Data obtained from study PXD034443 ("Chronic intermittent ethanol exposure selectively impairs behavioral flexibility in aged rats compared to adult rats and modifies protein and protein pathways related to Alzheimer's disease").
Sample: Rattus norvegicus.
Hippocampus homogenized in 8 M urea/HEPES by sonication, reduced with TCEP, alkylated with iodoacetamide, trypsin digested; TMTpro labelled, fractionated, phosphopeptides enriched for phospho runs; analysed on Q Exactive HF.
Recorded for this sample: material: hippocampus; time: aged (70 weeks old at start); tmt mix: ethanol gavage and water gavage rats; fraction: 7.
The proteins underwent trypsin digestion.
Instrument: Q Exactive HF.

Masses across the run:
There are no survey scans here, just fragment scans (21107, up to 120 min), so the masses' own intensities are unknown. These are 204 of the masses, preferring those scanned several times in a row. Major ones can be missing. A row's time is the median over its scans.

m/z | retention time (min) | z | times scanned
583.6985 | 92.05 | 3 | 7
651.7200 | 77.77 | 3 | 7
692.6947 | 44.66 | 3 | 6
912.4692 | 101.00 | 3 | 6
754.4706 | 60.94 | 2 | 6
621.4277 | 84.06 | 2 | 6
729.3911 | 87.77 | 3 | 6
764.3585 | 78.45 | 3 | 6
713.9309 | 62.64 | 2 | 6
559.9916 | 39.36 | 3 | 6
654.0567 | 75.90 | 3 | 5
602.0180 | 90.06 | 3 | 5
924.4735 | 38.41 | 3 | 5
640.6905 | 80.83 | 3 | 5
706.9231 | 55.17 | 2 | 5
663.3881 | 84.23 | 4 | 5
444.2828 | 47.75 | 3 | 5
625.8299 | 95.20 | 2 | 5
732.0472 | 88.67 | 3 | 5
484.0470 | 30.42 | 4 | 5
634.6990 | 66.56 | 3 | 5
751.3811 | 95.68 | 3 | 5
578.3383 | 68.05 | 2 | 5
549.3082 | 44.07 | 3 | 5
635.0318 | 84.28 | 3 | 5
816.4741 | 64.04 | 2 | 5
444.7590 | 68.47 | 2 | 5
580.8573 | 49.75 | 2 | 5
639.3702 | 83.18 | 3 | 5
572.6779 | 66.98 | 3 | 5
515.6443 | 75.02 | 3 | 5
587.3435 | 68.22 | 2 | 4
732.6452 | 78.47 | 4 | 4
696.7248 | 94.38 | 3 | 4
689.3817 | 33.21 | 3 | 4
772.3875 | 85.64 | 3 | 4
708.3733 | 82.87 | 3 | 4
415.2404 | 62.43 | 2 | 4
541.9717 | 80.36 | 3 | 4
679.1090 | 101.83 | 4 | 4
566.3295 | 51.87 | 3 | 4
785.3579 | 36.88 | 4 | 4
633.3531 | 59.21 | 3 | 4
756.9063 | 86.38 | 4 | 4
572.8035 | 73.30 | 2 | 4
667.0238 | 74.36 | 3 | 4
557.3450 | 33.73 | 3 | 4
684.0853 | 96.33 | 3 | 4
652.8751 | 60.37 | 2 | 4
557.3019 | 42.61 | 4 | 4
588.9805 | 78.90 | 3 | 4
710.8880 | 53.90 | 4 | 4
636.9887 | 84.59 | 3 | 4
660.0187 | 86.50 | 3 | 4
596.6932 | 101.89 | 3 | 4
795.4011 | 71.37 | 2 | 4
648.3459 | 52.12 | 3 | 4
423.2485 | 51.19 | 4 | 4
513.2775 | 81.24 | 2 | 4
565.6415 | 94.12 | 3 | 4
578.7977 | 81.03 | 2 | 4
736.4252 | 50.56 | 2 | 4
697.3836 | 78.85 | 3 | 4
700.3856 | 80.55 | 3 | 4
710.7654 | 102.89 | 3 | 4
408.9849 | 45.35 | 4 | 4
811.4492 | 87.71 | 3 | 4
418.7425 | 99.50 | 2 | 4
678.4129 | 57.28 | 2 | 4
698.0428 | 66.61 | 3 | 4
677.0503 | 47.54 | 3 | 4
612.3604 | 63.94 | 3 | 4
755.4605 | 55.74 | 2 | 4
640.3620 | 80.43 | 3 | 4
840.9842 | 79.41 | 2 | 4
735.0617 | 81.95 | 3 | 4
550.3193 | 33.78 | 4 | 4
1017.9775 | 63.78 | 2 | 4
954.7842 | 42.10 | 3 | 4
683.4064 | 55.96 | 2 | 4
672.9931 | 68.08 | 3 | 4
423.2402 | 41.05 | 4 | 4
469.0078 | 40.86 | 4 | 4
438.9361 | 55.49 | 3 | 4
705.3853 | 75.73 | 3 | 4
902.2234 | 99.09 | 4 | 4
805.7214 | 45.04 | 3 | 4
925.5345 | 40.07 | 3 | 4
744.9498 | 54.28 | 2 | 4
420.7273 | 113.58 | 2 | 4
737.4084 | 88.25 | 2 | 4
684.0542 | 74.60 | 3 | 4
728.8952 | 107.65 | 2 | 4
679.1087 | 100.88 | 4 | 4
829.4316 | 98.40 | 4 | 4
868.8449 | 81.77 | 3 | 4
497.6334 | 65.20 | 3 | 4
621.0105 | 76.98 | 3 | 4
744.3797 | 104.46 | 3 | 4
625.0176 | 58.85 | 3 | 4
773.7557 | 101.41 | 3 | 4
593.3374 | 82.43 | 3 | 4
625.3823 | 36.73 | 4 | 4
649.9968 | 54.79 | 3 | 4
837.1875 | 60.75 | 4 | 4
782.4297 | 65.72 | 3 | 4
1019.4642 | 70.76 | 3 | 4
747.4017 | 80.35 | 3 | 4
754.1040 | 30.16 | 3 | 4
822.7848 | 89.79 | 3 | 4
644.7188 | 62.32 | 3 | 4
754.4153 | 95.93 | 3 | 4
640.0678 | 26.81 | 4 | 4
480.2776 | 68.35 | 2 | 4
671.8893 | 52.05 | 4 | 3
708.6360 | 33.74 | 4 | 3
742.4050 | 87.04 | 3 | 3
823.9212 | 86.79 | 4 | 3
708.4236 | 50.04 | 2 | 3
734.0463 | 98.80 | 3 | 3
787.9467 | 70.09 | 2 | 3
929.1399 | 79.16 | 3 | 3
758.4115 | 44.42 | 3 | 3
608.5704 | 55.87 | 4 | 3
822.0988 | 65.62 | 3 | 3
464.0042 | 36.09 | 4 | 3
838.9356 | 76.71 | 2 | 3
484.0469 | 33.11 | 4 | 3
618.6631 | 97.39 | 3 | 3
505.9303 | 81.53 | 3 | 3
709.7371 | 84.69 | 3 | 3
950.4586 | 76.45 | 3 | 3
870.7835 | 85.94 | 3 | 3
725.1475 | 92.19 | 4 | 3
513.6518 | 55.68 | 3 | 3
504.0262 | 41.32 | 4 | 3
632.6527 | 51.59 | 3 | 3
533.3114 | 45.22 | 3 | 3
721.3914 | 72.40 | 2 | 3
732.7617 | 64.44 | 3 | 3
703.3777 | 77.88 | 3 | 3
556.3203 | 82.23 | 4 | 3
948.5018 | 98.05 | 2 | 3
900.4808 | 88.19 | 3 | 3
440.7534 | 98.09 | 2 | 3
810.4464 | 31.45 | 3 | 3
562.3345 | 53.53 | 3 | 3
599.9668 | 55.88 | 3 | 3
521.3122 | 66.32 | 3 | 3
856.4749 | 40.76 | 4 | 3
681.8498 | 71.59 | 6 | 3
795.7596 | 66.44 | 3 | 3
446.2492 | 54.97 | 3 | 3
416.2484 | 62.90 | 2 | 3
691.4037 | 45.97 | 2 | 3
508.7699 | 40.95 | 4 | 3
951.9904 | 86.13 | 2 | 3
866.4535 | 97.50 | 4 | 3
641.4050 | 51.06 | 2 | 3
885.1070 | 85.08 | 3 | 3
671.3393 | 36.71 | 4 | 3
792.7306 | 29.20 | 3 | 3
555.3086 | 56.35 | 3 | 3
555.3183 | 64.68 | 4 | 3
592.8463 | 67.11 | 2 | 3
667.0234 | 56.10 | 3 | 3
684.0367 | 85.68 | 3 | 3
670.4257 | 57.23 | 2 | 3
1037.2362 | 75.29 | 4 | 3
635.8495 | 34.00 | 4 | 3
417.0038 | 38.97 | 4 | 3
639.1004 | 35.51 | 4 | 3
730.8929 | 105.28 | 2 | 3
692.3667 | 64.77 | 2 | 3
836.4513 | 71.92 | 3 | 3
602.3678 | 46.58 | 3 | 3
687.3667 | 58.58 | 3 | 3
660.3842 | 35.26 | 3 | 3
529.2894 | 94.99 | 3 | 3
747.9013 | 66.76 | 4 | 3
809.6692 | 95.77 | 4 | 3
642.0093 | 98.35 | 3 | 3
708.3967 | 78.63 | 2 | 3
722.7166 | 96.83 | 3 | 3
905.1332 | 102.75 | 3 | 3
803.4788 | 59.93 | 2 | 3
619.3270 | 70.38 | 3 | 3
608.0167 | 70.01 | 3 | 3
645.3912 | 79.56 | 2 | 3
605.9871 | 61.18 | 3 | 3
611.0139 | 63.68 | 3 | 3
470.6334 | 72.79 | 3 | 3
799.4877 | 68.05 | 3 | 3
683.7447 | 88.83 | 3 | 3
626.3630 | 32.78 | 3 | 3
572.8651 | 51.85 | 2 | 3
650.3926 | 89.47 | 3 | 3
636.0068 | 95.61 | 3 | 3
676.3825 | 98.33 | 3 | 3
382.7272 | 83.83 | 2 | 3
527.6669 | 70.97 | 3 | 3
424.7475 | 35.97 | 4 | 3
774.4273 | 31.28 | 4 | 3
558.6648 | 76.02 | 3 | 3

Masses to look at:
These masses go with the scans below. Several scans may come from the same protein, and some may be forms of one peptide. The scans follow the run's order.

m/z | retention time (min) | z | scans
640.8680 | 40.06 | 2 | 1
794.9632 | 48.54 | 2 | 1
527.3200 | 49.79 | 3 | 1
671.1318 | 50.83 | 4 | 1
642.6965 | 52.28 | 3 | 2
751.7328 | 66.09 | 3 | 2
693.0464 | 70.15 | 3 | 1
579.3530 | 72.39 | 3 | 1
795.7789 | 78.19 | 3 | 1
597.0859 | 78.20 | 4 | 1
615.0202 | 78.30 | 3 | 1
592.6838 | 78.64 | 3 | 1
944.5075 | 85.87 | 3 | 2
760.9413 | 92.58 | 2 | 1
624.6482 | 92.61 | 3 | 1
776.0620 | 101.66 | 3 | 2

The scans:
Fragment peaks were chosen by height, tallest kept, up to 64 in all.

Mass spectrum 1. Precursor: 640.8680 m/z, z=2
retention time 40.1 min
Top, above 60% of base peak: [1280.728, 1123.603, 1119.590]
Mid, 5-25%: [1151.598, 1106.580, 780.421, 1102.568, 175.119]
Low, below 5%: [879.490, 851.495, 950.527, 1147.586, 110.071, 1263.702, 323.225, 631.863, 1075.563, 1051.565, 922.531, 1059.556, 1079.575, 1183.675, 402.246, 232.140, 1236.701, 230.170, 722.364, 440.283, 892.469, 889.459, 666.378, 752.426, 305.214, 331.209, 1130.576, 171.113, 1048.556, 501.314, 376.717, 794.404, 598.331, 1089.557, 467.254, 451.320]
What each peak is: 175.119 (y1 +R), 232.140 (y2 +G), 331.209 (y3 +V), 402.246 (y4 +A), 501.314 (y5 +V), 666.378 (b3 +(tmtpro)-PTY), 780.421 (b4 +N), 879.490 (b5 +V), 950.527 (b6 +A), 598.331 (y6-NH3), 752.426 (a4), 851.495 (a5), 922.531 (a6), 631.863 (parent-H2O++), 1280.728 (parent), 305.214 (cleaved tag)
Peptide: (tmtpro)-PTYNVAVGR
Reliability: very likely, 90%
Source protein: Profilin-2 (Pfn2, Q9EPC6)

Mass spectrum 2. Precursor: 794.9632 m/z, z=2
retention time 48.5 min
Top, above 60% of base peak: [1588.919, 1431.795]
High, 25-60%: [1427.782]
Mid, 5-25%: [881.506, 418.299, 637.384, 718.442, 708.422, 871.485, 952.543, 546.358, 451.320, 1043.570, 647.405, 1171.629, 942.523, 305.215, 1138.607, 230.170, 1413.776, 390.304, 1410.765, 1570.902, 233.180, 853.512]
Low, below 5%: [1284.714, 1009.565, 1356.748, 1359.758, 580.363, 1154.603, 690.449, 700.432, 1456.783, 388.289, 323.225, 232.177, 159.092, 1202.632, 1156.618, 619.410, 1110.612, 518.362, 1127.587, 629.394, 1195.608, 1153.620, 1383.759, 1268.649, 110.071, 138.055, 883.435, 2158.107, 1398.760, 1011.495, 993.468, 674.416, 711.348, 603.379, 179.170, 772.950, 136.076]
What each peak is: 451.320 (y1 +K(tmtpro)), 580.363 (y2 +E), 637.384 (y3 +G), 708.422 (y4 +A), 871.485 (y5 +Y), 942.523 (y6 +A), 1043.570 (y7 +T), 1171.629 (y8 +Q), 418.299 (b1 +(tmtpro)-L), 546.358 (b2 +Q), 647.405 (b3 +T), 718.442 (b4 +A), 881.506 (b5 +Y), 952.543 (b6 +A), 1009.565 (b7 +G), 1138.607 (b8 +E), 1153.620 (y8-H2O), 1154.603 (y8-NH3), 629.394 (b3-H2O), 700.432 (b4-H2O), 390.304 (a1), 518.362 (a2), 619.410 (a3), 690.449 (a4), 853.512 (a5), 1110.612 (a8), 1588.919 (parent), 136.076 (imm. Y), 305.215 (cleaved tag)
Peptide: (tmtpro)-LQTAYAGEK(tmtpro)
Reliability: near certain, 99%
Source protein: Spectrin beta chain (LOC314251, A6HCB4)

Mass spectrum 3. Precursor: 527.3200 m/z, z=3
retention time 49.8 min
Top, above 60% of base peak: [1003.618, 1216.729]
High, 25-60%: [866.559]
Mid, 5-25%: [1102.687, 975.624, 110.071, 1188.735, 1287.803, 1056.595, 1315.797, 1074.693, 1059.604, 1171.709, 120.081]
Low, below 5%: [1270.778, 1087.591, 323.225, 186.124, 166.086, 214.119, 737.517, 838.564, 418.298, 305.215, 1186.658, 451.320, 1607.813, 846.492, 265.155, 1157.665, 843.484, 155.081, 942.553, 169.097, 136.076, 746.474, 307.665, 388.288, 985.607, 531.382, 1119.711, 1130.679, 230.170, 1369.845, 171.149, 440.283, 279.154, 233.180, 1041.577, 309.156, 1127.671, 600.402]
What each peak is: 166.086 (y1 +F), 265.155 (y2 +V), 737.517 (b1 +(tmtpro)-K(tmtpro)), 866.559 (b2 +E), 1003.618 (b3 +H), 1102.687 (b4 +V), 1216.729 (b5 +N), 1315.797 (b6 +V), 985.607 (b3-H2O), 838.564 (a2), 975.624 (a3), 1074.693 (a4), 1188.735 (a5), 1287.803 (a6), 186.124 (internal VN-CO), 214.119 (internal VN), 110.071 (imm. H), 120.081 (imm. F), 305.215 (cleaved tag)
Peptide: (tmtpro)-K(tmtpro)EHVNVVF
Reliability: near certain, 99%
Source protein: G1 to S phase transition 2 (Gspt2, A0A096MJE3)

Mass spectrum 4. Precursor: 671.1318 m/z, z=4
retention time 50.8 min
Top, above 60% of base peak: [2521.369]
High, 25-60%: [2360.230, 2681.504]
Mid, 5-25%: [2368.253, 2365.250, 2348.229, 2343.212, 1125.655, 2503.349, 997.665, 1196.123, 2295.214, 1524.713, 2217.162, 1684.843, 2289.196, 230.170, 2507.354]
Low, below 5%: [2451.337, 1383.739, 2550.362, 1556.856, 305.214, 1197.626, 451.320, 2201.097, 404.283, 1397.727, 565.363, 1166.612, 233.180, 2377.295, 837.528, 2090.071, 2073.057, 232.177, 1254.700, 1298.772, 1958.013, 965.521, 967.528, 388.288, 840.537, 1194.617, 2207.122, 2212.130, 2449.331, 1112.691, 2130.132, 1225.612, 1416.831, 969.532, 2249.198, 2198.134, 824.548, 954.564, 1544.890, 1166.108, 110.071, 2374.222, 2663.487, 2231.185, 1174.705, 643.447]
What each peak is: 451.320 (y1 +K(tmtpro)), 565.363 (y2 +N), 997.665 (y3 +K(tmtpro)), 1112.691 (y4 +D), 1298.772 (y5 +W), 1556.856 (y7 +EE), 824.548 (b2 +(tmtpro)-SK(tmtpro)), 1125.655 (b4 +WD), 1254.700 (b5 +E), 1383.739 (b6 +E), 1684.843 (b8 +WD), 2231.185 (b10 +K(tmtpro)N), 2681.504 (parent), 305.214 (cleaved tag)
Peptide: (tmtpro)-SK(tmtpro)WDEEWDK(tmtpro)NK(tmtpro)
Reliability: very likely, 90%
Source protein: Clathrin interactor 1 (Clint1, A0A0G2JW94)

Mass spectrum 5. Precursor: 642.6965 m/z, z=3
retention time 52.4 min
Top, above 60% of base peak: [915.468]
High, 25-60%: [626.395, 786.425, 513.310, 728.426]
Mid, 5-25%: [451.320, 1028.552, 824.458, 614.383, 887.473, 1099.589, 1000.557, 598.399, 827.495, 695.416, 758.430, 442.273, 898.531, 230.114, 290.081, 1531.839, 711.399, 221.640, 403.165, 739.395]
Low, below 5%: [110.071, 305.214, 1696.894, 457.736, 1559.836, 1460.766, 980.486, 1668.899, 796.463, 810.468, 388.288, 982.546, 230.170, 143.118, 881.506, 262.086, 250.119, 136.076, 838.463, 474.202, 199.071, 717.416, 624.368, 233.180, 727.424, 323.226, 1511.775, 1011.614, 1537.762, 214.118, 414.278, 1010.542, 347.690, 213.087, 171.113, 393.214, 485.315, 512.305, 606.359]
What each peak is: 451.320 (y1 +K(tmtpro)), 614.383 (y2 +Y), 728.426 (y3 +N), 827.495 (y4 +V), 898.531 (y5 +A), 1011.614 (y6 +I), 442.273 (b1 +(tmtpro)-H), 221.640 (b1++), 513.310 (b2 +A), 626.395 (b3 +I), 786.425 (b4 +C(cam)), 915.468 (b5 +E), 1028.552 (b6 +I), 1099.589 (b7 +A), 711.399 (y3-NH3), 810.468 (y4-NH3), 881.506 (y5-NH3), 1010.542 (b6-H2O), 414.278 (a1), 485.315 (a2), 598.399 (a3), 758.430 (a4), 887.473 (a5), 1000.557 (a6), 143.118 (internal AV-CO), 171.113 (internal AV), 214.118 (internal VN), 262.086 (internal C(cam)E-CO), 290.081 (internal C(cam)E), 403.165 (internal IC(cam)E), 474.202 (internal AIC(cam)E), 110.071 (imm. H), 136.076 (imm. Y), 305.214 (cleaved tag)
Peptide: (tmtpro)-HAIC(cam)EIAVNYK(tmtpro)
Reliability: near certain, 99%
Source protein: Spectrin beta chain (LOC314251, A6HCB4)

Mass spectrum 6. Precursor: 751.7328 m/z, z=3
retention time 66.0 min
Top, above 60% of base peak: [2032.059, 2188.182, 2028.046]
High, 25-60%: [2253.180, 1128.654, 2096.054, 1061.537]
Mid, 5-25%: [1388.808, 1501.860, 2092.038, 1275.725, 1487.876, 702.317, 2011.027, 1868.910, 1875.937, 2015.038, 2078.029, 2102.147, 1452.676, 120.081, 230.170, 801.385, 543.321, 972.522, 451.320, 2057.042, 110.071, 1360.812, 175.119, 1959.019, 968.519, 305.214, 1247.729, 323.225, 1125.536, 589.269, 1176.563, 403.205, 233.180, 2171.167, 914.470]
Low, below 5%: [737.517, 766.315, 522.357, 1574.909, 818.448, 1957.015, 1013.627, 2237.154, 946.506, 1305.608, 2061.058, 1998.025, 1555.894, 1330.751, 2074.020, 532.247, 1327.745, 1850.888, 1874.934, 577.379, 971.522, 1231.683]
What each peak is: 175.119 (y1 +R), 403.205 (y3 +NN), 532.247 (y4 +E), 766.315 (y6 +SM(ox)), 1125.536 (y9 +FLV), 737.517 (b1 +(tmtpro)-K(tmtpro)), 1013.627 (b3 +FE), 1128.654 (b4 +D), 1275.725 (b5 +F), 1388.808 (b6 +L), 1487.876 (b7 +V), 1574.909 (b8 +S), 702.317 (y6-CH4SO), 801.385 (y7-CH4SO), 914.470 (y8-CH4SO), 1061.537 (y9-CH4SO), 1176.563 (y10-CH4SO), 1305.608 (y11-CH4SO), 1452.676 (y12-CH4SO), 2061.058 (b12-H2O), 1247.729 (a5), 1360.812 (a6), 2253.180 (parent), 120.081 (imm. F), 305.214 (cleaved tag)
Peptide: (tmtpro)-K(tmtpro)FEDFLVSM(ox)ENNR
Reliability: near certain, 99%
Source protein: Spectrin beta chain (LOC314251, A6HCB4)

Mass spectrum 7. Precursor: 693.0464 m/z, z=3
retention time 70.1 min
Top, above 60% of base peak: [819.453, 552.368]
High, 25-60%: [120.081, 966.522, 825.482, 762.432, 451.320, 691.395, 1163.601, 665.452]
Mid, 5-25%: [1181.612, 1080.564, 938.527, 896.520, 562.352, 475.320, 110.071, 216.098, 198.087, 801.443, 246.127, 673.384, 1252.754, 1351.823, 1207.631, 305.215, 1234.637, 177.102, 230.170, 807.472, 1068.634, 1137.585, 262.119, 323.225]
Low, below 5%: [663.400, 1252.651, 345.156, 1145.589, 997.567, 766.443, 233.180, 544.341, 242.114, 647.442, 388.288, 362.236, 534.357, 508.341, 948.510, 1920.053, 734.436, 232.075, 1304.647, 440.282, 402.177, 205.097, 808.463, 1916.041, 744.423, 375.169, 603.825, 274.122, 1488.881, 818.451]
What each peak is: 451.320 (y1 +K(tmtpro)), 552.368 (y2 +T), 665.452 (y3 +L), 825.482 (y4 +C(cam)), 896.520 (y5 +A), 997.567 (y6 +T), 362.236 (b1 +(tmtpro)-G), 475.320 (b2 +L), 562.352 (b3 +S), 691.395 (b4 +E), 762.432 (b5 +A), 819.453 (b6 +G), 966.522 (b7 +F), 1080.564 (b8 +N), 1181.612 (b9 +T), 1252.651 (b10 +A), 647.442 (y3-H2O), 807.472 (y4-H2O), 808.463 (y4-NH3), 544.341 (b3-H2O), 673.384 (b4-H2O), 744.423 (b5-H2O), 801.443 (b6-H2O), 948.510 (b7-H2O), 1163.601 (b9-H2O), 1234.637 (b10-H2O), 534.357 (a3), 663.400 (a4), 734.436 (a5), 938.527 (a7), 177.102 (internal GF-CO), 198.087 (internal NT-H2O), 205.097 (internal GF), 216.098 (internal NT), 232.075 (internal AC(cam)), 246.127 (internal C(cam)L-CO), 262.119 (internal FN), 274.122 (internal C(cam)L), 375.169 (internal C(cam)LT), 120.081 (imm. F), 305.215 (cleaved tag)
Peptide: (tmtpro)-GLSEAGFNTAC(cam)LTK(tmtpro)
Reliability: near certain, 99%
Source protein: Succinate dehydrogenase [ubiquinone] flavoprotein subunit, mitochondrial (Sdha, Q920L2)

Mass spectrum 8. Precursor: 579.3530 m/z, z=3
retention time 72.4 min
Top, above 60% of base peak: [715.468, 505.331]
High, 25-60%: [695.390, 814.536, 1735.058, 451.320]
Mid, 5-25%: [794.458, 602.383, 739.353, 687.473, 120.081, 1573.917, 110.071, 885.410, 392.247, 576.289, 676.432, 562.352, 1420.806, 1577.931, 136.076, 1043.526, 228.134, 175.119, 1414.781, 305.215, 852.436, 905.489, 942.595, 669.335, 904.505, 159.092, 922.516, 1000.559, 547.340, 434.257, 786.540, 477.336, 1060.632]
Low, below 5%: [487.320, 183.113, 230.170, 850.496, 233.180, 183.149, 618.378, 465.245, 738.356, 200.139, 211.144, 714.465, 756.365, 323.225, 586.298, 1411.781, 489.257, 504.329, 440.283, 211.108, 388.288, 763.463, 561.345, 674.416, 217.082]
What each peak is: 451.320 (y1 +K(tmtpro)), 695.390 (y3 +DE), 794.458 (y4 +V), 922.516 (y5 +Q), 392.247 (b1 +(tmtpro)-S), 505.331 (b2 +L), 602.383 (b3 +P), 715.468 (b4 +L), 814.536 (b5 +V), 942.595 (b6 +Q), 562.352 (y2-H2O), 904.505 (y5-H2O), 905.489 (y5-NH3), 487.320 (b2-H2O), 477.336 (a2), 687.473 (a4), 786.540 (a5), 183.149 (internal LP-CO), 200.139 (internal VQ-CO), 211.144 (internal LP), 228.134 (internal VQ), 305.215 (cleaved tag)
Peptide: (tmtpro)-SLPLVQVDEK(tmtpro)
Reliability: near certain, 99%
Source protein: La ribonucleoprotein 4B (Larp4b, A0A8I6AUI4)
Probable second peptide in the scan: (tmtpro)-C(cam)GFSELYSWQR (3+), giving 175.119 (y1), 489.257 (y3), 576.289 (y4), 669.335 (b3), 739.353 (y5), 756.365 (b4), 852.436 (y6), 885.410 (b5)

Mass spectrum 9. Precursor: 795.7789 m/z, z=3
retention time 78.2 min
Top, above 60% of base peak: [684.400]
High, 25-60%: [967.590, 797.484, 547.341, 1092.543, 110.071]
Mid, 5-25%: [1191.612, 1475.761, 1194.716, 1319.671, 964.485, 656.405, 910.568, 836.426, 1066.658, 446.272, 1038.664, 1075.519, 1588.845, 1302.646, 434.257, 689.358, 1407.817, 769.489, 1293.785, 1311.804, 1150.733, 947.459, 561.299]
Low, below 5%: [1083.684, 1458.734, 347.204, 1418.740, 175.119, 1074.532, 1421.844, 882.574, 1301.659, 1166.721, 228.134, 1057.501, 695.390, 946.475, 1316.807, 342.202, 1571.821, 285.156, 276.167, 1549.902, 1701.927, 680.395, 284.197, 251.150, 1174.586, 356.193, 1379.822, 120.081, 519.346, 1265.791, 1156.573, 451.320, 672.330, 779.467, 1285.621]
What each peak is: 175.119 (y1 +R), 276.167 (y2 +T), 347.204 (y3 +A), 446.272 (y4 +V), 561.299 (y5 +D), 689.358 (y6 +Q), 836.426 (y7 +F), 964.485 (y8 +Q), 1092.543 (y9 +Q), 1191.612 (y10 +V), 1319.671 (y11 +Q), 1418.740 (y12 +V), 1475.761 (y13 +G), 1588.845 (y14 +L), 1701.927 (y15 +L), 434.257 (b1 +(tmtpro)-E), 547.341 (b2 +L), 684.400 (b3 +H), 797.484 (b4 +L), 910.568 (b5 +L), 967.590 (b6 +G), 1066.658 (b7 +V), 1194.716 (b8 +Q), 1293.785 (b9 +V), 1421.844 (b10 +Q), 1549.902 (b11 +Q), 672.330 (y6-NH3), 946.475 (y8-H2O), 947.459 (y8-NH3), 1074.532 (y9-H2O), 1075.519 (y9-NH3), 1174.586 (y10-NH3), 1301.659 (y11-H2O), 1302.646 (y11-NH3), 1458.734 (y13-NH3), 1571.821 (y14-NH3), 779.467 (b4-H2O), 519.346 (a2), 656.405 (a3), 769.489 (a4), 882.574 (a5), 1038.664 (a7), 1166.721 (a8), 1265.791 (a9), 228.134 (internal VQ), 251.150 (internal LH), 284.197 (internal LLG), 285.156 (internal GVQ), 356.193 (internal QVQ), 110.071 (imm. H), 120.081 (imm. F)
Peptide: (tmtpro)-ELHLLGVQVQQFQDVATR
Reliability: near certain, 99%
Source protein: Spectrin beta chain (LOC314251, A6HCB4)

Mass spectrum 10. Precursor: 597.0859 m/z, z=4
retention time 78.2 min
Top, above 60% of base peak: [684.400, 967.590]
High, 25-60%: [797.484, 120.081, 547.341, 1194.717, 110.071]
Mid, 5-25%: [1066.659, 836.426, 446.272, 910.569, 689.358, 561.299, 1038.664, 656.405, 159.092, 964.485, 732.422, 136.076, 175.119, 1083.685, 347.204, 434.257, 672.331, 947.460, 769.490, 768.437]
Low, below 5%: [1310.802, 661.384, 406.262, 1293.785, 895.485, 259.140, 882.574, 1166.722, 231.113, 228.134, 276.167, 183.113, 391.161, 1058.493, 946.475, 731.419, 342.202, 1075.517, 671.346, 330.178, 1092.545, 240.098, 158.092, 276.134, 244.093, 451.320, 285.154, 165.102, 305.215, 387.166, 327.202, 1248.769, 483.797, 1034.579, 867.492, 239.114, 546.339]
Same neutral mass as scan 9, at another charge and at about the same time. Shared peaks include that scan's y2, y3, y4, y5, y6, y7, y8 and y9.
What each peak is: 175.119 (y1 +R), 276.167 (y2 +T), 347.204 (y3 +A), 446.272 (y4 +V), 561.299 (y5 +D), 689.358 (y6 +Q), 836.426 (y7 +F), 964.485 (y8 +Q), 1092.545 (y9 +Q), 434.257 (b1 +(tmtpro)-E), 547.341 (b2 +L), 684.400 (b3 +H), 797.484 (b4 +L), 910.569 (b5 +L), 967.590 (b6 +G), 1066.659 (b7 +V), 1194.717 (b8 +Q), 1293.785 (b9 +V), 158.092 (y1-NH3), 259.140 (y2-NH3), 330.178 (y3-NH3), 165.102 (y3-H2O++), 671.346 (y6-H2O), 672.331 (y6-NH3), 946.475 (y8-H2O), 947.460 (y8-NH3), 1075.517 (y9-NH3), 406.262 (a1), 656.405 (a3), 769.490 (a4), 882.574 (a5), 1038.664 (a7), 1166.722 (a8), 228.134 (internal VQ), 244.093 (internal QD), 276.134 (internal QF), 285.154 (internal GVQ), 327.202 (internal VQV), 391.161 (internal FQD), 110.071 (imm. H), 120.081 (imm. F), 305.215 (cleaved tag)
Peptide: (tmtpro)-ELHLLGVQVQQFQDVATR
Reliability: near certain, 99%
Source protein: Spectrin beta chain (LOC314251, A6HCB4)

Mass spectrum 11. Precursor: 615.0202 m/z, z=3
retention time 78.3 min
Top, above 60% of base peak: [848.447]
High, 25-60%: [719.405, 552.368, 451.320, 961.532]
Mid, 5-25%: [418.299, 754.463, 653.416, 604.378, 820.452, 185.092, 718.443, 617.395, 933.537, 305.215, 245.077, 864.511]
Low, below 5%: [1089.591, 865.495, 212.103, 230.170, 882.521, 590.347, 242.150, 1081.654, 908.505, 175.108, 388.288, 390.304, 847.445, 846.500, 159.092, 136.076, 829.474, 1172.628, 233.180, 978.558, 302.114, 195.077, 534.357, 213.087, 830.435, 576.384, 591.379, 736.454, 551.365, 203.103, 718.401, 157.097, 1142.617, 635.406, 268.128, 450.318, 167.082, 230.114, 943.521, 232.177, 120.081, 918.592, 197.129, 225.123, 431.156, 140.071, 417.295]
What each peak is: 451.320 (y1 +K(tmtpro)), 552.368 (y2 +T), 653.416 (y3 +T), 754.463 (y4 +T), 882.521 (y5 +Q), 418.299 (b1 +(tmtpro)-L), 604.378 (b2 +W), 719.405 (b3 +D), 848.447 (b4 +E), 961.532 (b5 +L), 1089.591 (b6 +Q), 534.357 (y2-H2O), 635.406 (y3-H2O), 736.454 (y4-H2O), 864.511 (y5-H2O), 865.495 (y5-NH3), 830.435 (b4-H2O), 943.521 (b5-H2O), 1172.628 (b7-H2O), 390.304 (a1), 576.384 (a2), 820.452 (a4), 933.537 (a5), 175.108 (internal TT-CO), 185.092 (internal TT-H2O), 203.103 (internal TT), 212.103 (internal QT-H2O), 230.114 (internal QT), 242.150 (internal LQ), 245.077 (internal DE), 302.114 (internal WD), 431.156 (internal WDE), 159.092 (imm. W), 305.215 (cleaved tag)
Peptide: (tmtpro)-LWDELQTTTK(tmtpro)
Reliability: near certain, 99%
Source protein: Spectrin beta chain (LOC314251, A6HCB4)

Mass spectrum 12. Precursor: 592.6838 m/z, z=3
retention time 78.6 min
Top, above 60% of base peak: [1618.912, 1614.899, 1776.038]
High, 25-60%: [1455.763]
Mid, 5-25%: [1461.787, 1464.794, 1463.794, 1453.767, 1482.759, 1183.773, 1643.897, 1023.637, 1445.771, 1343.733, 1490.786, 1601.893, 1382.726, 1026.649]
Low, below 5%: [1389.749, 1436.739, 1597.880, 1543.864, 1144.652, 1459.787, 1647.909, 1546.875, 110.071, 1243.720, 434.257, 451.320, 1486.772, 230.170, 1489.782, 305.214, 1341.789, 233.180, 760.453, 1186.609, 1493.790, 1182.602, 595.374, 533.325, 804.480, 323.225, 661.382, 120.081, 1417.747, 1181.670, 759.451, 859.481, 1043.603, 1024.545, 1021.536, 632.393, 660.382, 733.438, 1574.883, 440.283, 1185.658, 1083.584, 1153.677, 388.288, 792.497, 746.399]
What each peak is: 451.320 (y1 +K(tmtpro)), 595.374 (y3 +SG), 746.399 (y4 +E(na)), 859.481 (y5 +I), 1043.603 (y7 +AI), 1144.652 (y8 +T), 1243.720 (y9 +V), 434.257 (b1 +(tmtpro)-E), 533.325 (b2 +V), 632.393 (b3 +V), 733.438 (b4 +T), 804.480 (b5 +A), 1181.670 (b8 +IIE(na)), 1153.677 (a8), 1776.038 (parent), 305.214 (cleaved tag)
Peptide: (tmtpro)-EVVTAIIESGK(tmtpro) with a sodium ion in place of a proton (+21.982 Da); the site is not settled
Reliability: toss-up, 40%
Next best: another sequence or form (toss-up, 60%)
Source protein: LanC like glutathione S-transferase 2 (Lancl2, A0ABK0LJ32), if the peptide is right

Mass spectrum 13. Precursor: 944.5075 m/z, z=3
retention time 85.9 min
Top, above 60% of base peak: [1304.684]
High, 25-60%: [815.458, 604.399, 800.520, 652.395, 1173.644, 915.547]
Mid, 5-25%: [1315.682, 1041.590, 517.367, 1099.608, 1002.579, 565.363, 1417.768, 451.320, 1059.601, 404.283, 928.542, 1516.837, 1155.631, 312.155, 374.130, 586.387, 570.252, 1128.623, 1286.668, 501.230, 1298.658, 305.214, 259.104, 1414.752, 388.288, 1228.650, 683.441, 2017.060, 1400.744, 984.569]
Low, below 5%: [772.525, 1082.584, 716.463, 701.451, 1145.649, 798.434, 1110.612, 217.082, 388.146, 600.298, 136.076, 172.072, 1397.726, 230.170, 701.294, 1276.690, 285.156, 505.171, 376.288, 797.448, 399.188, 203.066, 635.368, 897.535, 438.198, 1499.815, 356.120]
What each peak is: 451.320 (y1 +K(tmtpro)), 565.363 (y2 +N), 652.395 (y3 +S), 815.458 (y4 +Y), 928.542 (y5 +L), 1099.608 (y7 +GN), 1228.650 (y8 +E), 1315.682 (y9 +S), 1414.752 (y10 +V), 404.283 (b1 +(tmtpro)-V), 517.367 (b2 +L), 604.399 (b3 +S), 701.451 (b4 +P), 800.520 (b5 +V), 915.547 (b6 +D), 1002.579 (b7 +S), 1059.601 (b8 +G), 1173.644 (b9 +N), 1304.684 (b10 +M), 1417.768 (b11 +L), 1516.837 (b12 +V), 2017.060 (b17), 635.368 (y3-NH3), 797.448 (y4-H2O), 798.434 (y4-NH3), 1082.584 (y7-NH3), 1298.658 (y9-NH3), 1397.726 (y10-NH3), 586.387 (b3-H2O), 683.441 (b4-H2O), 897.535 (b6-H2O), 984.569 (b7-H2O), 1041.590 (b8-H2O), 1155.631 (b9-H2O), 1286.668 (b10-H2O), 1400.744 (b11-NH3), 1499.815 (b12-NH3), 376.288 (a1), 772.525 (a5), 1145.649 (a9), 1276.690 (a10), 172.072 (internal GN), 203.066 (internal DS), 217.082 (internal SE), 259.104 (internal SGN), 285.156 (internal GNL), 312.155 (internal PVD), 374.130 (internal DSGN), 388.146 (internal SEGN), 399.188 (internal SPVD), 570.252 (internal PVDSGN), 136.076 (imm. Y), 305.214 (cleaved tag)
Peptide: (tmtpro)-VLSPVDSGNMLVSEGNLYSNK(tmtpro)
Reliability: near certain, 99%
Source protein: Spectrin beta chain (LOC314251, A6HCB4)

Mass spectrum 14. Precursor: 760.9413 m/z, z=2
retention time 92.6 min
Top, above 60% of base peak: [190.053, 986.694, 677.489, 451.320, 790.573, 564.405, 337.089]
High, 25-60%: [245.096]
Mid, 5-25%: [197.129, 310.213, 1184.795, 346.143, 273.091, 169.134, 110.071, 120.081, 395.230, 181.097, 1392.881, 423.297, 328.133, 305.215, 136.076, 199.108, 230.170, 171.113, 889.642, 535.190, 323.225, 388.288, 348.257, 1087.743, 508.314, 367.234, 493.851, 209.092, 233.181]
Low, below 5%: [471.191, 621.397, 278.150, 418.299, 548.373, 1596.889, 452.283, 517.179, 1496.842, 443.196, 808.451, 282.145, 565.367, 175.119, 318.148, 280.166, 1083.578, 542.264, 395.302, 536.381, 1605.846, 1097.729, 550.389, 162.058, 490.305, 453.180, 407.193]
What each peak is: 451.320 (y1 +K(tmtpro)), 564.405 (y2 +L), 677.489 (y3 +L), 790.573 (y4 +I), 889.642 (y5 +V), 986.694 (y6 +P), 493.851 (y6++), 1087.743 (y7 +T), 1184.795 (y8 +P), 190.053 (b1 +(ac)-M(ox)), 337.089 (b2 +M(ox)), 535.190 (b4 +PT), 273.091 (b2-CH4SO), 471.191 (b4-CH4SO), 517.179 (b4-H2O), 162.058 (a1), 169.134 (internal PV-CO), 171.113 (internal PT-CO), 181.097 (internal PT-H2O), 197.129 (internal PV), 199.108 (internal PT), 245.096 (internal M(ox)P), 310.213 (internal PVI), 328.133 (internal M(ox)PT-H2O), 346.143 (internal M(ox)PT), 395.230 (internal PTPV), 423.297 (internal PVIL), 443.196 (internal M(ox)PTP), 508.314 (internal PTPVI), 536.381 (internal PVILL), 621.397 (internal PTPVIL), 305.215 (cleaved tag)
Peptide: (ac)-M(ox)M(ox)PTPVILLK(tmtpro)
Reliability: near certain, 99%
Source protein: T-complex protein 1 subunit eta (Cct7, A0A8I6AR12)

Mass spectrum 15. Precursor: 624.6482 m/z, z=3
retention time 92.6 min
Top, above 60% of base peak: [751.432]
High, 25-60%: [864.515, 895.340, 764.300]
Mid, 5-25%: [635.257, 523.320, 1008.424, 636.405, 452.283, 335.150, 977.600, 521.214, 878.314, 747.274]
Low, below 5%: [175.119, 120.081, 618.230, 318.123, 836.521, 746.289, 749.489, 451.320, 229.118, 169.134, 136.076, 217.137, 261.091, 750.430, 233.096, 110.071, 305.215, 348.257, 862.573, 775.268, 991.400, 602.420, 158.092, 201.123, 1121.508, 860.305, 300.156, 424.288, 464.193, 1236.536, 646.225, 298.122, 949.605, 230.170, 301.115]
What each peak is: 175.119 (y1 +R), 335.150 (y2 +C(cam)), 464.193 (y3 +E), 521.214 (y4 +G), 635.257 (y5 +N), 764.300 (y6 +E), 895.340 (y7 +M), 1008.424 (y8 +L), 1121.508 (y9 +L), 1236.536 (y10 +D), 452.283 (b1 +(tmtpro)-F), 523.320 (b2 +A), 636.405 (b3 +L), 751.432 (b4 +D), 864.515 (b5 +L), 977.600 (b6 +L), 158.092 (y1-NH3), 318.123 (y2-NH3), 618.230 (y5-NH3), 746.289 (y6-H2O), 747.274 (y6-NH3), 878.314 (y7-NH3), 991.400 (y8-NH3), 424.288 (a1), 836.521 (a5), 949.605 (a6), 201.123 (internal LD-CO), 229.118 (internal LD), 233.096 (internal ME-CO), 261.091 (internal ME), 300.156 (internal ALD), 301.115 (internal ENG), 120.081 (imm. F), 305.215 (cleaved tag)
Peptide: (tmtpro)-FALDLLMENGEC(cam)R
Reliability: near certain, 99%
Source protein: Succinate dehydrogenase [ubiquinone] flavoprotein subunit, mitochondrial (Sdha, Q920L2)

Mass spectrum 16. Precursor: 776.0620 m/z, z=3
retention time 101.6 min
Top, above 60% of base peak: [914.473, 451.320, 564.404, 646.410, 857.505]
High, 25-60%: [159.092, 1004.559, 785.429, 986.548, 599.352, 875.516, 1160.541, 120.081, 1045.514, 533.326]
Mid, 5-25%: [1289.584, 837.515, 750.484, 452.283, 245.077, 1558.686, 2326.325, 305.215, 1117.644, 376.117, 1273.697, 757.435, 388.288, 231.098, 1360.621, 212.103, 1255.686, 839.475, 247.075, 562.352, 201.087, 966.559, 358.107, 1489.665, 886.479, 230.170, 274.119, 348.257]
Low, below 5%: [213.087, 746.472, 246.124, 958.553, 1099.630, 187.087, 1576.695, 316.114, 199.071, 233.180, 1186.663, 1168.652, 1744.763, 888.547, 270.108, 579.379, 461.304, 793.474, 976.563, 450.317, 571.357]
What each peak is: 451.320 (y1 +K(tmtpro)), 564.404 (y2 +I), 750.484 (y3 +W), 837.515 (y4 +S), 966.559 (y5 +E), 452.283 (b1 +(tmtpro)-F), 599.352 (b2 +F), 785.429 (b3 +W), 914.473 (b4 +E), 1045.514 (b5 +M), 1160.541 (b6 +D), 1289.584 (b7 +E), 1360.621 (b8 +A), 1489.665 (b9 +E), 1576.695 (b10 +S), 1558.686 (b10-H2O), 1744.763 (b11-H2O), 571.357 (a2), 757.435 (a3), 886.479 (a4), 201.087 (internal EA), 245.077 (internal DE), 246.124 (internal SW-CO), 247.075 (internal MD), 274.119 (internal SW), 316.114 (internal DEA), 358.107 (internal EMD-H2O), 376.117 (internal EMD), 120.081 (imm. F), 159.092 (imm. W), 305.215 (cleaved tag)
Peptide: (tmtpro)-FFWEMDEAESWIK(tmtpro)
Reliability: near certain, 99%
Source protein: Spectrin beta chain (LOC314251, A6HCB4)

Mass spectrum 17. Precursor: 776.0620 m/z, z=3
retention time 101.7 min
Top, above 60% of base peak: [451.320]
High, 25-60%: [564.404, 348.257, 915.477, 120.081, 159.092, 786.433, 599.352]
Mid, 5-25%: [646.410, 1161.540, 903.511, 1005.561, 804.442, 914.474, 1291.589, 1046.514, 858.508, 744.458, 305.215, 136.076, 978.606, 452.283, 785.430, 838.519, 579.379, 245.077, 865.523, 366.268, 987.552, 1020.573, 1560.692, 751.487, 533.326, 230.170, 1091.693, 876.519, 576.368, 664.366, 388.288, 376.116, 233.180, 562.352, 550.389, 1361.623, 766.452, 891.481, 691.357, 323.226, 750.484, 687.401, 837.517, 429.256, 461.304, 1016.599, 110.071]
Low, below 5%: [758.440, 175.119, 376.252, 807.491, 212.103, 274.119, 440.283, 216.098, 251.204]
Same precursor as scan 16 and at about the same time. Recurring here: scan 16's b1, b2, b3, b4, y1, y2, y3 and y4.
What each peak is: 451.320 (y1 +K(tmtpro)), 564.404 (y2 +I), 750.484 (y3 +W), 837.517 (y4 +S), 452.283 (b1 +(tmtpro)-F), 599.352 (b2 +F), 785.430 (b3 +W), 914.474 (b4 +E), 1020.573 (y6-NH3), 376.116 (internal EMD), 120.081 (imm. F), 159.092 (imm. W), 305.215 (cleaved tag)
Peptide: (tmtpro)-FFWEMDEAESWIK(tmtpro)
Reliability: near certain, 99%
Source protein: Spectrin beta chain (LOC314251, A6HCB4)

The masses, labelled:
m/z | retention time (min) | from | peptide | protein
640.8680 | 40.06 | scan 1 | (tmtpro)-PTYNVAVGR | Pfn2
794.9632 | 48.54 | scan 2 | (tmtpro)-LQTAYAGEK(tmtpro) | Spectrin beta chain (A6HCB4)
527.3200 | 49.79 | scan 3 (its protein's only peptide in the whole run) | (tmtpro)-K(tmtpro)EHVNVVF | Gspt2 (rests on one peptide)
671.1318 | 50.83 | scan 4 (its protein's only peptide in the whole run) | (tmtpro)-SK(tmtpro)WDEEWDK(tmtpro)NK(tmtpro) | Clint1 (rests on one peptide)
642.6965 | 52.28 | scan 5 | (tmtpro)-HAIC(cam)EIAVNYK(tmtpro) | Spectrin beta chain (A6HCB4)
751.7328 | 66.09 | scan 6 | (tmtpro)-K(tmtpro)FEDFLVSM(ox)ENNR | Spectrin beta chain (A6HCB4)
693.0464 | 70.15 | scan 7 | (tmtpro)-GLSEAGFNTAC(cam)LTK(tmtpro) | Sdha
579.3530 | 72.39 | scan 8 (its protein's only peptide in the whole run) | (tmtpro)-SLPLVQVDEK(tmtpro) | Larp4b (rests on one peptide)
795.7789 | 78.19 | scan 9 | (tmtpro)-ELHLLGVQVQQFQDVATR | Spectrin beta chain (A6HCB4)
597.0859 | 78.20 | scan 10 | (tmtpro)-ELHLLGVQVQQFQDVATR | Spectrin beta chain (A6HCB4)
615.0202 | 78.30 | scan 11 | (tmtpro)-LWDELQTTTK(tmtpro) | Spectrin beta chain (A6HCB4)
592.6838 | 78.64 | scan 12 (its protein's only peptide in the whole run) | (tmtpro)-EVVTAIIESGK(tmtpro) with a sodium ion in place of a proton (+21.982 Da) (unlocalised) (only a guess) | Lancl2, if the peptide is right (rests on one peptide)
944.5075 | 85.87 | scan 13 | (tmtpro)-VLSPVDSGNMLVSEGNLYSNK(tmtpro) | Spectrin beta chain (A6HCB4)
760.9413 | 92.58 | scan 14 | (ac)-M(ox)M(ox)PTPVILLK(tmtpro) | Cct7
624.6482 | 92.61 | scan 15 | (tmtpro)-FALDLLMENGEC(cam)R | Sdha
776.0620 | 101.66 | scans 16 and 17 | (tmtpro)-FFWEMDEAESWIK(tmtpro) | Spectrin beta chain (A6HCB4)

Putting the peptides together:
- Scans 2, 5, 6, 9, 10, 11, 13, 16 and 17: 7 peptides of Spectrin beta chain (LOC314251, A6HCB4). These scans cover residues 642-654, 1209-1221, 1224-1244, 1360-1369, 1854-1880 and 2259-2269 of its 2347 residues.
- Scans 7 and 15: 2 peptides of Succinate dehydrogenase [ubiquinone] flavoprotein subunit, mitochondrial (Sdha, Q920L2). These scans cover residues 71-84 and 212-224 of its 656 residues.